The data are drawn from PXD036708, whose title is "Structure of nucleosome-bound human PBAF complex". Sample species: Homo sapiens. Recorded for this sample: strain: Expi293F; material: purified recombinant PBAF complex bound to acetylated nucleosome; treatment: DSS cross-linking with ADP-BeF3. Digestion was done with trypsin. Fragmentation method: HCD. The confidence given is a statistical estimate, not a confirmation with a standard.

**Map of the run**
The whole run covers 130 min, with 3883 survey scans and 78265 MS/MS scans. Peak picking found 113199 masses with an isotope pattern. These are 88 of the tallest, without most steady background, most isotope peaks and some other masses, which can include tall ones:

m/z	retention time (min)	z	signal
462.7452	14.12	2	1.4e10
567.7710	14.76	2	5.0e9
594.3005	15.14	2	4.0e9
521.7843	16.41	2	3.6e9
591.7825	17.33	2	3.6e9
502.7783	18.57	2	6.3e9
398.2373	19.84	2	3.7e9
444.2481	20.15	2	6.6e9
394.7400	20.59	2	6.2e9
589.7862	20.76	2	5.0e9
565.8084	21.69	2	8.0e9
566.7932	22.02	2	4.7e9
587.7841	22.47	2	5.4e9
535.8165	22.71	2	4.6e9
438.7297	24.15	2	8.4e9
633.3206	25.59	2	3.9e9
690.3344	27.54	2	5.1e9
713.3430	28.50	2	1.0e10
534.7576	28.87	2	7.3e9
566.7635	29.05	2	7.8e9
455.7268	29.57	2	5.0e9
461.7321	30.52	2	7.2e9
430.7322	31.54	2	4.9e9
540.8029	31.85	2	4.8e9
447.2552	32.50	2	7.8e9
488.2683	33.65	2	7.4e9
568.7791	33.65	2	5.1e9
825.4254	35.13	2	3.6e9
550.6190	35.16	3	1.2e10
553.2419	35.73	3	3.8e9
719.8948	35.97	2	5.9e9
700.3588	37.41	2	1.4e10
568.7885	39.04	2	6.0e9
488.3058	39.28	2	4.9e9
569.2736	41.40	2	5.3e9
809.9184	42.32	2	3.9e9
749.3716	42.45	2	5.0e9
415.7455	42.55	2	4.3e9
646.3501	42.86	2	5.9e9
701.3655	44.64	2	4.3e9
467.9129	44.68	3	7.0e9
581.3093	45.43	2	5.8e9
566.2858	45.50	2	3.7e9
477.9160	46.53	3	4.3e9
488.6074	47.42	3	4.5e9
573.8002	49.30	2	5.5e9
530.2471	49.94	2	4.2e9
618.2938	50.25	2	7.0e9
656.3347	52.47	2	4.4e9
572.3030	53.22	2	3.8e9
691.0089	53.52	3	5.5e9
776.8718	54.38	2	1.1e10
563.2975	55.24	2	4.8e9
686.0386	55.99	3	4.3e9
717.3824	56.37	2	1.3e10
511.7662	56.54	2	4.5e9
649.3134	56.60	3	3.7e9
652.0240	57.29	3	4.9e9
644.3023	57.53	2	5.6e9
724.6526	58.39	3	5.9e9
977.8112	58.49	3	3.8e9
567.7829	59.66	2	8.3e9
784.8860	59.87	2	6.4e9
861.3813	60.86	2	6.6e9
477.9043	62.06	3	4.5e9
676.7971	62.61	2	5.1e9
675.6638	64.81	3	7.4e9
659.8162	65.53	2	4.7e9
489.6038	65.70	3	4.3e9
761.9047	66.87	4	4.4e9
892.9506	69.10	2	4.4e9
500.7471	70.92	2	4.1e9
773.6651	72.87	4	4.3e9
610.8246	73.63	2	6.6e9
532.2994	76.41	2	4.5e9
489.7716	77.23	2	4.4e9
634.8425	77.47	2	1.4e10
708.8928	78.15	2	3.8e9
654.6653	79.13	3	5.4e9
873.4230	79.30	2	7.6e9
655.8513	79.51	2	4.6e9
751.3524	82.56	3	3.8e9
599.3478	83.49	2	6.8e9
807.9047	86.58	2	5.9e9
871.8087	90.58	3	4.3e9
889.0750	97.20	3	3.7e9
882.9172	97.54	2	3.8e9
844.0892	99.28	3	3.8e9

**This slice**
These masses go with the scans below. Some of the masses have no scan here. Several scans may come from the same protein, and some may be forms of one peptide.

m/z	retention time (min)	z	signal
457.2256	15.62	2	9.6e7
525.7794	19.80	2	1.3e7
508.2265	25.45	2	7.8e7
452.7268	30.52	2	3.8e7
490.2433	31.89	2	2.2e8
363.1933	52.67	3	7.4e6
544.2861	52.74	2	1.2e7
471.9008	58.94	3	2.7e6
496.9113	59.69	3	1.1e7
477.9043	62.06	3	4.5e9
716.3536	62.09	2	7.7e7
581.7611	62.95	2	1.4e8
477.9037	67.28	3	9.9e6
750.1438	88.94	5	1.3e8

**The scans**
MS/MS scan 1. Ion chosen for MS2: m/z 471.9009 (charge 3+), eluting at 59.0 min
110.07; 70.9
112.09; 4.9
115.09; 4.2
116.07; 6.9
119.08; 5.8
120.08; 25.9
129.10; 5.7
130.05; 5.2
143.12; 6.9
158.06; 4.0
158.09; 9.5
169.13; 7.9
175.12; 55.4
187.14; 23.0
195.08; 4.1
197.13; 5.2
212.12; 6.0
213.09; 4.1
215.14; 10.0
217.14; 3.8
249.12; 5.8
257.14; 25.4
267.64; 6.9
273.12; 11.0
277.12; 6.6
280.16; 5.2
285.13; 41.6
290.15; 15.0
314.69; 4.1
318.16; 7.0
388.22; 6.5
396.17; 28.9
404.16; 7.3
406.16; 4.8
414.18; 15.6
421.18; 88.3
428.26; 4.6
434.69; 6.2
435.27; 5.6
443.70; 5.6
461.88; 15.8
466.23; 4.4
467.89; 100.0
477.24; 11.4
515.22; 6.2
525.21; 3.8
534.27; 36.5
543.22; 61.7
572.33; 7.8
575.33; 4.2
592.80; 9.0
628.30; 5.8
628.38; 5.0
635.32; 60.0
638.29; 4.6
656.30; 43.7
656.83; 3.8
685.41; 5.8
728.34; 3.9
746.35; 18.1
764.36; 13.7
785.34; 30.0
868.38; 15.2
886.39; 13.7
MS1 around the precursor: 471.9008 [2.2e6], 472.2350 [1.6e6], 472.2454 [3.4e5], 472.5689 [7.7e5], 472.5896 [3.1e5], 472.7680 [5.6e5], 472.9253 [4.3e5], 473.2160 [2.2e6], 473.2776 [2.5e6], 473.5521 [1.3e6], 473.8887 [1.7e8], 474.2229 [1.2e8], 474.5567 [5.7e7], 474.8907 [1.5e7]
Proposed sequence: TQD[-18.0106]EC[+57.0215]ILHFLR [0.50] / TQDE[-18.0106]C[+57.0215]ILHFLR [0.20]
Marked peaks (top candidate): immonium H at 110.07, y1 at 175.12, immonium F at 120.08, y1-NH3 at 158.09, y9++ at 592.80, y4 at 572.33, y5 at 685.41, y3 at 435.27, immonium R-NH3 at 112.09, p-NH3+++ at 466.23, b2-NH3 at 213.09, y10++ at 656.83

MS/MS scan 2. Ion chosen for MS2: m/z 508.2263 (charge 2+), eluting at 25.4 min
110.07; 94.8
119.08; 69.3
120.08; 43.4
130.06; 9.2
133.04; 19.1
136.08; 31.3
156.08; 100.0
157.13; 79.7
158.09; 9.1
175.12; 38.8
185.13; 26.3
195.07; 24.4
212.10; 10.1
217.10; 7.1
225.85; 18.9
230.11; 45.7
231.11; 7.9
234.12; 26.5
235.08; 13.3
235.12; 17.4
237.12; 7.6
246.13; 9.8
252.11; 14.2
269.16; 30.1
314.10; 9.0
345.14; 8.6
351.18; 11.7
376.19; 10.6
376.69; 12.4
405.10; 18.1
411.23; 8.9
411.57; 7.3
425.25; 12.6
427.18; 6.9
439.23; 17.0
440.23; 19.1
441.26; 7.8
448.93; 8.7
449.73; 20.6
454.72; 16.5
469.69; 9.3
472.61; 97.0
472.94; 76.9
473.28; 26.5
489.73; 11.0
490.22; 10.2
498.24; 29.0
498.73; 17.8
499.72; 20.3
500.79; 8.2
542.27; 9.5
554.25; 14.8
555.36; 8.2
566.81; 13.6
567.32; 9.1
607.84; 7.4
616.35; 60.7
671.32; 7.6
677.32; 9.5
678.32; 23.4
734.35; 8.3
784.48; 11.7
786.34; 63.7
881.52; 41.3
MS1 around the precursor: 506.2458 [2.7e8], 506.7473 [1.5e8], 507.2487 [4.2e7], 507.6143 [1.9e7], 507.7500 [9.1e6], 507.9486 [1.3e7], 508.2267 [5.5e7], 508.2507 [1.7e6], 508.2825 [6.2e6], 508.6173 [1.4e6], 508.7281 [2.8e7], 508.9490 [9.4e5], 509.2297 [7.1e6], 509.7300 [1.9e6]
Proposed sequence: TQDEC[+57.0215]ILH [0.98]
Marked peaks: y1 at 156.08, immonium H at 110.07, y6 at 786.34, b2 at 230.11, y2 at 269.16, p-NH3++ at 499.72, immonium C(cam) at 133.04, int(DEC[+57.0215]) at 405.10, b2-H2O at 212.10, y4 at 542.27, b3 at 345.14, y5 at 671.32

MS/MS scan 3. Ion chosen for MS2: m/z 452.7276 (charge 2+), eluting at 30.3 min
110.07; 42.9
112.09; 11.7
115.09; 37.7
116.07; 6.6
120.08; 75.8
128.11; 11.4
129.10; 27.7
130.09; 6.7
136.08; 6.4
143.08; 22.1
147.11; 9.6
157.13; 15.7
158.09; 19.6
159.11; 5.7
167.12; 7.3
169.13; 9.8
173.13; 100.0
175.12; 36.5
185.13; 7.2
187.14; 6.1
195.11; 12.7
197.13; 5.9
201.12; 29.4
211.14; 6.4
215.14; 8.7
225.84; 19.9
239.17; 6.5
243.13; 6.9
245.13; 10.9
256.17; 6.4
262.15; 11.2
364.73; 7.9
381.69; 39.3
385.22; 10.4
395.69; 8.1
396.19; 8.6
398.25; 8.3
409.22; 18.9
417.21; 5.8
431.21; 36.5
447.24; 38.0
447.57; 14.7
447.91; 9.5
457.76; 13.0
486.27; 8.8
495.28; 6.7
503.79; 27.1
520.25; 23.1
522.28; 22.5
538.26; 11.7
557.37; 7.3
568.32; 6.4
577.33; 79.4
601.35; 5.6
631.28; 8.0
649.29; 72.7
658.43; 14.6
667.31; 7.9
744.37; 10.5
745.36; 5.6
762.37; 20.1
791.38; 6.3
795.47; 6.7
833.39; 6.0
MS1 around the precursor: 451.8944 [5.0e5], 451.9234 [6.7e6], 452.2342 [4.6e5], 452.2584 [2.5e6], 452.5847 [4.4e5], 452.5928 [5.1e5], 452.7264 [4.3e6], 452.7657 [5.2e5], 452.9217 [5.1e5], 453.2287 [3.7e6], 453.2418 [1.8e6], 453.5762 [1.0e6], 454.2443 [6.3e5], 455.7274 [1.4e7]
Proposed sequence: AALE[-18.0106]EFSR [0.60] / AALEE[-18.0106]FSR [0.30]
Marked peaks (top candidate): immonium F at 120.08, y5 at 649.29, y6++ at 381.69, a2 at 115.09, y1 at 175.12, y4-H2O at 520.25, b2 at 143.08, y6 at 762.37, y1-NH3 at 158.09, y3 at 409.22, immonium R-NH3 at 112.09, y4 at 538.26, y2 at 262.15, y2-NH3 at 245.13, y6-H2O at 744.37, y5-H2O at 631.28, b3 at 256.17, y7++ at 417.21

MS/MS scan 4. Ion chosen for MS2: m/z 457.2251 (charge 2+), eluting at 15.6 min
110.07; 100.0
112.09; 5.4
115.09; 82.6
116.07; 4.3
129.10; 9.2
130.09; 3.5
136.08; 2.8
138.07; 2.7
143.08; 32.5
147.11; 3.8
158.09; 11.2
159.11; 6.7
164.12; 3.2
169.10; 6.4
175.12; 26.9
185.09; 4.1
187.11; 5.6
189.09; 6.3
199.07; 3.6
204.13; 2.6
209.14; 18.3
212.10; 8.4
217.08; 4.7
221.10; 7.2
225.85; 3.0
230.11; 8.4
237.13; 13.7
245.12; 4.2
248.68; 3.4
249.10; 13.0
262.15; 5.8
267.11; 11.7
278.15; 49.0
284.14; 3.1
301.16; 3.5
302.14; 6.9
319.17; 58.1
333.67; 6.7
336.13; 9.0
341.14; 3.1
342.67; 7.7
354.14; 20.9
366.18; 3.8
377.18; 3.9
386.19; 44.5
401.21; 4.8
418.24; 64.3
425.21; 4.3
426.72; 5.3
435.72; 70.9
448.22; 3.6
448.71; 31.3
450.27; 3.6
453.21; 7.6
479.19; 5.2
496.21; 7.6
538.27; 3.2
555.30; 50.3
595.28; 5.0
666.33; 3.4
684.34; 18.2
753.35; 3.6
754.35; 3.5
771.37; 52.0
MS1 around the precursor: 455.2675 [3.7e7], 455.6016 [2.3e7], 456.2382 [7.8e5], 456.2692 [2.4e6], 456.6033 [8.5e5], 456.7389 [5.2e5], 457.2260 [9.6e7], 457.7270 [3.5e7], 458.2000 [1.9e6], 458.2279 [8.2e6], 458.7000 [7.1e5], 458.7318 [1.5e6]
Proposed sequence: [+43.0058]-VSEHVGSR [0.90]
Marked peaks: immonium H at 110.07, a1 at 115.09, y4 at 418.24, y3 at 319.17, y7 at 771.37, y5 at 555.30, y5++ at 278.15, y7++ at 386.19, b1 at 143.08, p-NH3++ at 448.71, y1 at 175.12, int(SEH) at 354.14, int(HV-CO) at 209.14, y6 at 684.34, int(HV) at 237.13, int(EH-H2O) at 249.10, int(EH) at 267.11, y1-NH3 at 158.09, int(SEH-H2O) at 336.13, b2 at 230.11, b2-H2O at 212.10, y6++ at 342.67, b4 at 496.21, int(SEHV) at 453.21, y3-NH3 at 302.14, y6-H2O++ at 333.67, int(SE-CO) at 189.09, y2 at 262.15, immonium R-NH3 at 112.09, b5 at 595.28, y4-NH3 at 401.21, int(SE) at 217.08, y2-NH3 at 245.12, y7-H2O++ at 377.18, int(EHV) at 366.18, p-H2O++ at 448.22, int(SE-H2O) at 199.07, y3-H2O at 301.16, y7-NH3 at 754.35, y6-H2O at 666.33, y5-NH3 at 538.27, b3-H2O at 341.14

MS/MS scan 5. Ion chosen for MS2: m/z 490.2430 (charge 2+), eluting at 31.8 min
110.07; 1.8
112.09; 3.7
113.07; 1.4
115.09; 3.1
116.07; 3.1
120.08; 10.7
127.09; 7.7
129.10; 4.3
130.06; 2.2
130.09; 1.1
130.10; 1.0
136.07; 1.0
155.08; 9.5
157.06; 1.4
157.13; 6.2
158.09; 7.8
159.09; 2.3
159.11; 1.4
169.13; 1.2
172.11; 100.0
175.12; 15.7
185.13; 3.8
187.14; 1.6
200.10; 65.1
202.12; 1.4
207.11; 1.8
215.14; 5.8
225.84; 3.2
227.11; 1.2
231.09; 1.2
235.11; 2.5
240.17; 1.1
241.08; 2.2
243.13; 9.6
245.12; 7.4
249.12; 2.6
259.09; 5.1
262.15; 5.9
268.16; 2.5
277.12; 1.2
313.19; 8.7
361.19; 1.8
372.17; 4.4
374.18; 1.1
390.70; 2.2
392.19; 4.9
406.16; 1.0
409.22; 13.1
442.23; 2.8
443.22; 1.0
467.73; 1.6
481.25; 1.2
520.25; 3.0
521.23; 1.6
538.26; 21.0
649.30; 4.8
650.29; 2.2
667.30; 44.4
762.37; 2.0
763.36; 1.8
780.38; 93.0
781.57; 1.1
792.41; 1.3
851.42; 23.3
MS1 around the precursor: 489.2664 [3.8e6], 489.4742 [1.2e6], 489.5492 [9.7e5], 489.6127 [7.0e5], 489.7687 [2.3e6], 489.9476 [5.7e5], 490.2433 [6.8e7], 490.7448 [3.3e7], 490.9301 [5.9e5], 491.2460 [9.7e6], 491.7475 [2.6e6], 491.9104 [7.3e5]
Proposed sequence: [+57.0215]-AALEEFSR [0.85]
Marked peaks: a2 at 172.11, y6 at 780.38, b2 at 200.10, y5 at 667.30, y7 at 851.42, y4 at 538.26, y1 at 175.12, y3 at 409.22, immonium F at 120.08, int(LE) at 243.13, b3 at 313.19, y1-NH3 at 158.09, y2-NH3 at 245.12, int(AL-CO) at 157.13, y2 at 262.15, int(LE-CO) at 215.14, int(EE) at 259.09, y3-NH3 at 392.19, y5-H2O at 649.30, int(LEE) at 372.17, int(AL) at 185.13, immonium R-NH3 at 112.09, y4-H2O at 520.25, b4 at 442.23, int(EF-CO) at 249.12, int(FS) at 235.11, int(EE-H2O) at 241.08, y6++ at 390.70, y6-H2O at 762.37, int(FS-CO) at 207.11, y6-NH3 at 763.36, y4-NH3 at 521.23, int(EF) at 277.12, int(EE-CO) at 231.09, int(EEF) at 406.16

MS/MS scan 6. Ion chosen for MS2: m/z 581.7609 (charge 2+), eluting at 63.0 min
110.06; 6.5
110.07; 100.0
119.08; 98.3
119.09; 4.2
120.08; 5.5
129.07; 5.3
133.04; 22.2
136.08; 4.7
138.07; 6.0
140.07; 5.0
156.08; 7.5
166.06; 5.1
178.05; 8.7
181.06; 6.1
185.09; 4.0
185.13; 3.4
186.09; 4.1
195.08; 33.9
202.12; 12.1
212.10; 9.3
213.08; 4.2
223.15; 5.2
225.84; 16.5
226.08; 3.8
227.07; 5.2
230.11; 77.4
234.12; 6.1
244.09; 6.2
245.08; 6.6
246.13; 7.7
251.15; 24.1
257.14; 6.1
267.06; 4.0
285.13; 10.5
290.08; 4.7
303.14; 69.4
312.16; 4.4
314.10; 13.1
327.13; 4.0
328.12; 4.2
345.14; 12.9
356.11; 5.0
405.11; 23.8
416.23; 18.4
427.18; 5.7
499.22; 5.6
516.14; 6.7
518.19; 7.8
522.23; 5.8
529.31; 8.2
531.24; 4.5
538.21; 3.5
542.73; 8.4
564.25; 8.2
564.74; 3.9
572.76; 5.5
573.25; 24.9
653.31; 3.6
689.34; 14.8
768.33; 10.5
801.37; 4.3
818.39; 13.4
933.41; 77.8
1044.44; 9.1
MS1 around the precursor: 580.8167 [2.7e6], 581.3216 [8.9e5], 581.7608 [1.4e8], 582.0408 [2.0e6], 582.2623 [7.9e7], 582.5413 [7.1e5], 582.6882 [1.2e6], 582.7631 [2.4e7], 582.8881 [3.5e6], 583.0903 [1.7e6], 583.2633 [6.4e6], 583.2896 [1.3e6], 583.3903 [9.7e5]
Against scan 2, this peptide measures about 147.07 Da heavier. The peaks in common include scan 2's b2 and b3. Moved by the same mass: that scan's y1 to 303.14 (y2 here), y2 to 416.23 (y3 here), y4 to 689.34 (y5 here), y5 to 818.39 (y6 here), y6 to 933.41 (y7 here).
Proposed sequence: TQDEC[+57.0215]ILHF [0.99]
Marked peaks: immonium H at 110.07, y7 at 933.41, b2 at 230.11, y2 at 303.14, p-NH3++ at 573.25, int(LH) at 251.15, int(DEC[+57.0215]) at 405.11, immonium C(cam) at 133.04, y3 at 416.23, y5 at 689.34, y6 at 818.39, b3 at 345.14, a2 at 202.12, y2-H2O at 285.13, b2-H2O at 212.10, y8-NH3 at 1044.44, y4 at 529.31, int(DEC[+57.0215]I) at 518.19, int(DE) at 245.08, int(QD) at 244.09, y8-H2O++ at 522.23, b8++ at 499.22, p-H2O++ at 572.76, immonium F at 120.08, int(LH-CO) at 223.15, int(DE-H2O) at 227.07, int(EC[+57.0215]) at 290.08, y8++ at 531.24, b3-NH3 at 328.12, b2-NH3 at 213.08, b3-H2O at 327.13

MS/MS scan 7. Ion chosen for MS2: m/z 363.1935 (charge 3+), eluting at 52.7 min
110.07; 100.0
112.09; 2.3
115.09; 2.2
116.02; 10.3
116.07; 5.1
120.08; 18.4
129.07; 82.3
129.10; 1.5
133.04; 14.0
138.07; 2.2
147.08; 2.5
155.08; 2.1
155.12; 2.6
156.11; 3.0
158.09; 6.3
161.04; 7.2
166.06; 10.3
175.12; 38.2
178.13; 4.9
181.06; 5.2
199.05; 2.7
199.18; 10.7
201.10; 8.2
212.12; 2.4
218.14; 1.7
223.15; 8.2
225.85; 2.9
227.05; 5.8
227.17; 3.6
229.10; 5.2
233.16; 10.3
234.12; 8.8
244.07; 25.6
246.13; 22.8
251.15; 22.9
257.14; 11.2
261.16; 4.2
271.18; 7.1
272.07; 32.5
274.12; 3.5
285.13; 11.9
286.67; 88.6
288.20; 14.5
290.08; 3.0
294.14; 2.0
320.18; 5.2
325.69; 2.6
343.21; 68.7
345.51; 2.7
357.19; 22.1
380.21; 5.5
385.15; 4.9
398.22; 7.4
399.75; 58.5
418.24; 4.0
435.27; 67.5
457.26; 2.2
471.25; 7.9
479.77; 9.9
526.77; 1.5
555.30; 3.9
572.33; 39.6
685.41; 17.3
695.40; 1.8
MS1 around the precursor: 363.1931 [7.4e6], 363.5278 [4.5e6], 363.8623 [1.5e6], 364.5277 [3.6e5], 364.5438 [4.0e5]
Proposed sequence: EC[+57.0215]ILHFLR [0.99]
Marked peaks: immonium H at 110.07, y4++ at 286.67, y5++ at 343.21, y3 at 435.27, y6++ at 399.75, y4 at 572.33, y1 at 175.12, b2-H2O at 272.07, int(LH) at 251.15, int(C[+57.0215]I-CO) at 246.13, p-H2O+++ at 357.19, immonium F at 120.08, y5 at 685.41, y2 at 288.20, immonium C(cam) at 133.04, int(HF) at 285.13, int(HF-CO) at 257.14, int(IL-CO) at 199.18, int(FL-CO) at 233.16, y7++ at 479.77, int(LH-CO) at 223.15, y7-NH3++ at 471.25, int(LHF) at 398.22, y2-NH3 at 271.18, y1-NH3 at 158.09, y7+++ at 320.18, b3-H2O at 385.15, int(FL) at 261.16, y3-NH3 at 418.24, y4-NH3 at 555.30, int(IL) at 227.17, int(C[+57.0215]I) at 274.12, b2 at 290.08, immonium R-NH3 at 112.09, y3++ at 218.14

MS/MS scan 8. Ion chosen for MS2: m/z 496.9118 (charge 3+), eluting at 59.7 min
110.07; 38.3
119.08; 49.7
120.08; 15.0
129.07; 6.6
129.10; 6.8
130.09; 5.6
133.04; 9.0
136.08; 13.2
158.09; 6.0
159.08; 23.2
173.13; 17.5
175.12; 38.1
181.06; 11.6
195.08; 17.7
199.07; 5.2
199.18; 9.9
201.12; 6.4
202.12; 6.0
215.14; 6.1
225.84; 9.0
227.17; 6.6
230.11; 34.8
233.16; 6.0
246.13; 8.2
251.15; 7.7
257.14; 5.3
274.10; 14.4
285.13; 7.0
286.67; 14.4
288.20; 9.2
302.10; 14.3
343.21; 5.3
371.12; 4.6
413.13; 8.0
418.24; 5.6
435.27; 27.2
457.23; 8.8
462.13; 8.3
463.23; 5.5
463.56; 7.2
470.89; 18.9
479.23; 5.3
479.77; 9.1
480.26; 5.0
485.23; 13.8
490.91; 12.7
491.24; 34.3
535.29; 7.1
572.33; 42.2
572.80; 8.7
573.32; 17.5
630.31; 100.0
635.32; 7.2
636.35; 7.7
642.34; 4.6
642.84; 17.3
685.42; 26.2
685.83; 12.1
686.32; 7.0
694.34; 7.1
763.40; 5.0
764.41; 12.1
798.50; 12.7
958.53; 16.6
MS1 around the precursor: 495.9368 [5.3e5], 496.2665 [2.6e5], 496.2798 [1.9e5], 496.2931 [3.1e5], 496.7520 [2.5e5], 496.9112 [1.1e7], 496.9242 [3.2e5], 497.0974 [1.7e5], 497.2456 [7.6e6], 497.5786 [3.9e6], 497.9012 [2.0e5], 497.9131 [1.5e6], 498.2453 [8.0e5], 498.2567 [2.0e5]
Relative to scan 7, this peptide measures about 401.15 Da heavier. The peaks in common include that scan's y1, y2, y3, y4, y4++, y5, y5++ and y7++.
Proposed sequence: TQDE[+57.0215]C[+57.0215]ILHFLR [0.85]
Marked peaks: y9++ at 630.31, y4 at 572.33, immonium H at 110.07, y1 at 175.12, b2 at 230.11, p-NH3+++ at 491.24, y3 at 435.27, y5 at 685.42, y7 at 958.53, immonium F at 120.08, int(DE[+57.0215]-CO) at 274.10, y4++ at 286.67, int(DE[+57.0215]) at 302.10, y6 at 798.50, p-H2O+++ at 490.91, y10-NH3++ at 685.83, int(IL-CO) at 199.18, y2 at 288.20, y7++ at 479.77, immonium C(cam) at 133.04, y8++ at 572.80, int(DE[+57.0215]C[+57.0215]) at 462.13, int(LH) at 251.15, y10+++ M+1 at 463.56, y10++ at 694.34, int(HF) at 285.13, int(IL) at 227.17, y1-NH3 at 158.09, a2 at 202.12, y3-NH3 at 418.24, y10+++ at 463.23, int(HF-CO) at 257.14, y5++ at 343.21

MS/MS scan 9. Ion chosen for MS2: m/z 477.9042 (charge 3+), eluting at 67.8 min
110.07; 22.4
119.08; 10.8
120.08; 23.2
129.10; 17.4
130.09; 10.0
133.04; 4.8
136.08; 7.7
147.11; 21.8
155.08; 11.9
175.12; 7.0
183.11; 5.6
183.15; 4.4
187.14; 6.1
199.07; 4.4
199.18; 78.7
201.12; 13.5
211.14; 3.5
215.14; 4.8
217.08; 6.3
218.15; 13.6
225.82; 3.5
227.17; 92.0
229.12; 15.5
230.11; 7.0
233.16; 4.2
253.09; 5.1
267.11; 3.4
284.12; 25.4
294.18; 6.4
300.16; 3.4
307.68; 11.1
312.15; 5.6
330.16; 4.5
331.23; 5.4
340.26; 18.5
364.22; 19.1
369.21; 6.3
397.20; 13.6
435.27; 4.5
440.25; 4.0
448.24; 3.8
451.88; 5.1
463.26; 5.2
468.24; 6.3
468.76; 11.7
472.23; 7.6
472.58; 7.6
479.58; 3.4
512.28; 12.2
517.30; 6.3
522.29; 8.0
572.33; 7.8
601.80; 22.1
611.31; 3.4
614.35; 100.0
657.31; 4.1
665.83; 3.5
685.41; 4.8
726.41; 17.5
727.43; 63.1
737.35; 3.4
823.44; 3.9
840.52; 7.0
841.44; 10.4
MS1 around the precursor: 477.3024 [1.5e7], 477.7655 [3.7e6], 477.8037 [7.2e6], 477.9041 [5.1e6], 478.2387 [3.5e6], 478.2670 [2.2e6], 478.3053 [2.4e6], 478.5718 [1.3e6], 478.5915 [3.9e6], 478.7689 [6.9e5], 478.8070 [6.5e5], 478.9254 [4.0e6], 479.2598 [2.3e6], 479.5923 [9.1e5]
Compared with scan 8, this peptide measures about 57.02 Da lighter. Shared peaks include scan 8's b2, y1, y3, y4 and y5. Shifted by that mass, divided by the ion's charge: that scan's y9++ to 601.80, y10++ to 665.83.
Proposed sequence: TQDEC[+57.0215]ILHFLR [0.90]
Marked peaks: immonium F at 120.08, immonium H at 110.07, y9++ at 601.80, y4 at 572.33, p-NH3+++ at 472.23, b2 at 230.11, y1 at 175.12, y5 at 685.41, immonium C(cam) at 133.04, y3 at 435.27, y10-NH3++ at 657.31, y10++ at 665.83

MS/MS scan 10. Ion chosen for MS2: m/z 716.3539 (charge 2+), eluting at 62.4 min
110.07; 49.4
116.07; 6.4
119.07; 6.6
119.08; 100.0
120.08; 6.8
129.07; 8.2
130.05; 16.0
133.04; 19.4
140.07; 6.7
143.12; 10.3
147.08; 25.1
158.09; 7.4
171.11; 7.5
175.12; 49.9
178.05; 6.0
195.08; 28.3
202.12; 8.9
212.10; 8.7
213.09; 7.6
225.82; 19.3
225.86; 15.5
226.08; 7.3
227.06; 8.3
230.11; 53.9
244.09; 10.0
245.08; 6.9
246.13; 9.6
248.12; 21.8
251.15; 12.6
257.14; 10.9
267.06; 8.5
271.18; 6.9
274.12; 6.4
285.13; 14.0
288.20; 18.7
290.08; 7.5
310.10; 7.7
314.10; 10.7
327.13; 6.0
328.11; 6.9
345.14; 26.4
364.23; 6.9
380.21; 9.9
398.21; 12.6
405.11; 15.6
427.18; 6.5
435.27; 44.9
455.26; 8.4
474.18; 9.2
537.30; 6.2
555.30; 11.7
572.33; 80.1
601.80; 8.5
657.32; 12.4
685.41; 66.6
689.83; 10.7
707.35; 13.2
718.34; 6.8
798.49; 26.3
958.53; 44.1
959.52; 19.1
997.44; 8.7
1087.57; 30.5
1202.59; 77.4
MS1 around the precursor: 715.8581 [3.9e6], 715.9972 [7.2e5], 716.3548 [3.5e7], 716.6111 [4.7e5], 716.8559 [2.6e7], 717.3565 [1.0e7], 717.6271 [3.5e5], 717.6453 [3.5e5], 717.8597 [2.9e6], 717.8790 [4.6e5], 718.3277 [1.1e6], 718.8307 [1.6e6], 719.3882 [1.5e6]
The same neutral mass as scan 9, at another charge, but 5 min earlier. Shared peaks include scan 9's b2, y1, y3, y4, y5 and y9++.
Proposed sequence: TQDEC[+57.0215]ILHFLR [0.99]
Marked peaks: y4 at 572.33, y9 at 1202.59, y5 at 685.41, b2 at 230.11, y1 at 175.12, immonium H at 110.07, y3 at 435.27, y7 at 958.53, y8 at 1087.57, b3 at 345.14, y6 at 798.49, immonium C(cam) at 133.04, y2 at 288.20, int(DEC[+57.0215]) at 405.11, int(HF) at 285.13, p-H2O++ at 707.35, int(LH) at 251.15, int(LHF) at 398.21, y10-NH3++ at 657.32, y4-NH3 at 555.30, int(HF-CO) at 257.14, int(QD) at 244.09, int(C[+57.0215]I-CO) at 246.13, b4 at 474.18, a2 at 202.12, b2-H2O at 212.10, b8 at 997.44, y9++ at 601.80, int(DE-H2O) at 227.06, b2-NH3 at 213.09, int(EC[+57.0215]) at 290.08, y1-NH3 at 158.09, y2-NH3 at 271.18, int(ILH) at 364.23, int(DE) at 245.08, b3-NH3 at 328.11, immonium F at 120.08, int(C[+57.0215]I) at 274.12, b3-H2O at 327.13

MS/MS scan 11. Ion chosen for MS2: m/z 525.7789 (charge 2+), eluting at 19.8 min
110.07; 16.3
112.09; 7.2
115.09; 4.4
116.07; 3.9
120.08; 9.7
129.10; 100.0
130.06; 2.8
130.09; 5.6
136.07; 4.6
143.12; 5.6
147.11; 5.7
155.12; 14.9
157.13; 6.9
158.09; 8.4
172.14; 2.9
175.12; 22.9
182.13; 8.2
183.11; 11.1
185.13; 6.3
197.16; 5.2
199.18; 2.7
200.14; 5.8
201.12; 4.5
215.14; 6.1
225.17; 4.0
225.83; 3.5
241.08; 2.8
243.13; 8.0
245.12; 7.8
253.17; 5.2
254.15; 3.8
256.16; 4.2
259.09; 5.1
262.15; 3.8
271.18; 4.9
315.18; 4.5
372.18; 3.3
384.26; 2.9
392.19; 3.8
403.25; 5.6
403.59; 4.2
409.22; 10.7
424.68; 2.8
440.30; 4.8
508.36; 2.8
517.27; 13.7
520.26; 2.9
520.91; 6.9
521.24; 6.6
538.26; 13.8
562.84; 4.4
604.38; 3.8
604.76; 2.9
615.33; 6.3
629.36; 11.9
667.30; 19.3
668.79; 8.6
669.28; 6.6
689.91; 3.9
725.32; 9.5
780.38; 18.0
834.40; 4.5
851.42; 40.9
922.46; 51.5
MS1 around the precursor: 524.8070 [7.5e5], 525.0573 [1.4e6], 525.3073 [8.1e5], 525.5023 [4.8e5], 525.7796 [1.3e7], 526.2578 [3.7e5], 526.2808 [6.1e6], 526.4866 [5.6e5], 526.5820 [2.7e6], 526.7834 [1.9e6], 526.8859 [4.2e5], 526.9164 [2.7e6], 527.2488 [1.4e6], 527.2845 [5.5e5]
Relative to scan 5, this peptide measures about 71.07 Da heavier. Shared peaks include scan 5's y1, y2, y3, y4, y5, y6 and y7. Shifted by that mass: scan 5's b2 to 271.18 (b3 here), b3 to 384.26 (b4 here).
Proposed sequence: KAALEEFSR [0.99]
Marked peaks: y8 at 922.46, y7 at 851.42, y1 at 175.12, y5 at 667.30, y6 at 780.38, y4 at 538.26, p-NH3++ at 517.27, b2-NH3 at 183.11, y3 at 409.22, immonium F at 120.08, y1-NH3 at 158.09, b2-H2O at 182.13, int(LE) at 243.13, y2-NH3 at 245.12, immonium R-NH3 at 112.09, int(AL-CO) at 157.13, y4-NH3 at 521.24, int(AL) at 185.13, int(LE-CO) at 215.14, b2 at 200.14, b3-H2O at 253.17, int(EE) at 259.09, b3 at 271.18, y7-NH3 at 834.40, int(AAL) at 256.16, b3-NH3 at 254.15, y2 at 262.15, y3-NH3 at 392.19, int(LEE) at 372.18, a2 at 172.14, b4 at 384.26, int(EE-H2O) at 241.08

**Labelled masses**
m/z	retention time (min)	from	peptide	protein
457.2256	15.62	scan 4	[+43.0058]-VSEHVGSR	SMARCC1 (or a close relative)
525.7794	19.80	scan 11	KAALEEFSR	SMARCC1
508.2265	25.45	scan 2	TQDEC[+57.0215]ILH	SMARCC1 (or a close relative)
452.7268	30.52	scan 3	AALE[-18.0106]EFSR (site uncertain)	SMARCC1
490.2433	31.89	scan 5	[+57.0215]-AALEEFSR	SMARCC1
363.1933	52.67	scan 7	EC[+57.0215]ILHFLR	SMARCC1 (or a close relative)
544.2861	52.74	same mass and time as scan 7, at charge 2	EC[+57.0215]ILHFLR	SMARCC1 (or a close relative)
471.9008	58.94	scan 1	TQD[-18.0106]EC[+57.0215]ILHFLR (uncertain)	SMARCC1 (or a close relative), if the peptide is right
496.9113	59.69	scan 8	TQDE[+57.0215]C[+57.0215]ILHFLR	SMARCC1 (or a close relative)
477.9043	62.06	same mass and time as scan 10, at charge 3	TQDEC[+57.0215]ILHFLR	SMARCC1 (or a close relative)
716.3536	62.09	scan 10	TQDEC[+57.0215]ILHFLR	SMARCC1 (or a close relative)
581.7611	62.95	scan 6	TQDEC[+57.0215]ILHF	SMARCC1 (or a close relative)
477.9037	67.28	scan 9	TQDEC[+57.0215]ILHFLR	SMARCC1 (or a close relative)
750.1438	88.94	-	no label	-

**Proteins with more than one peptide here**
- Scans 2, 3, 4, 5, 6, 7, 8, 9, 10 and 11: 7 peptides of SWI/SNF complex subunit SMARCC1 (SMARCC1, Q92922). These scans cover residues 645-663 and 716-724 of its 1105 residues. 5 of the peptides could also come from a close relative. Scan 1 may belong here too.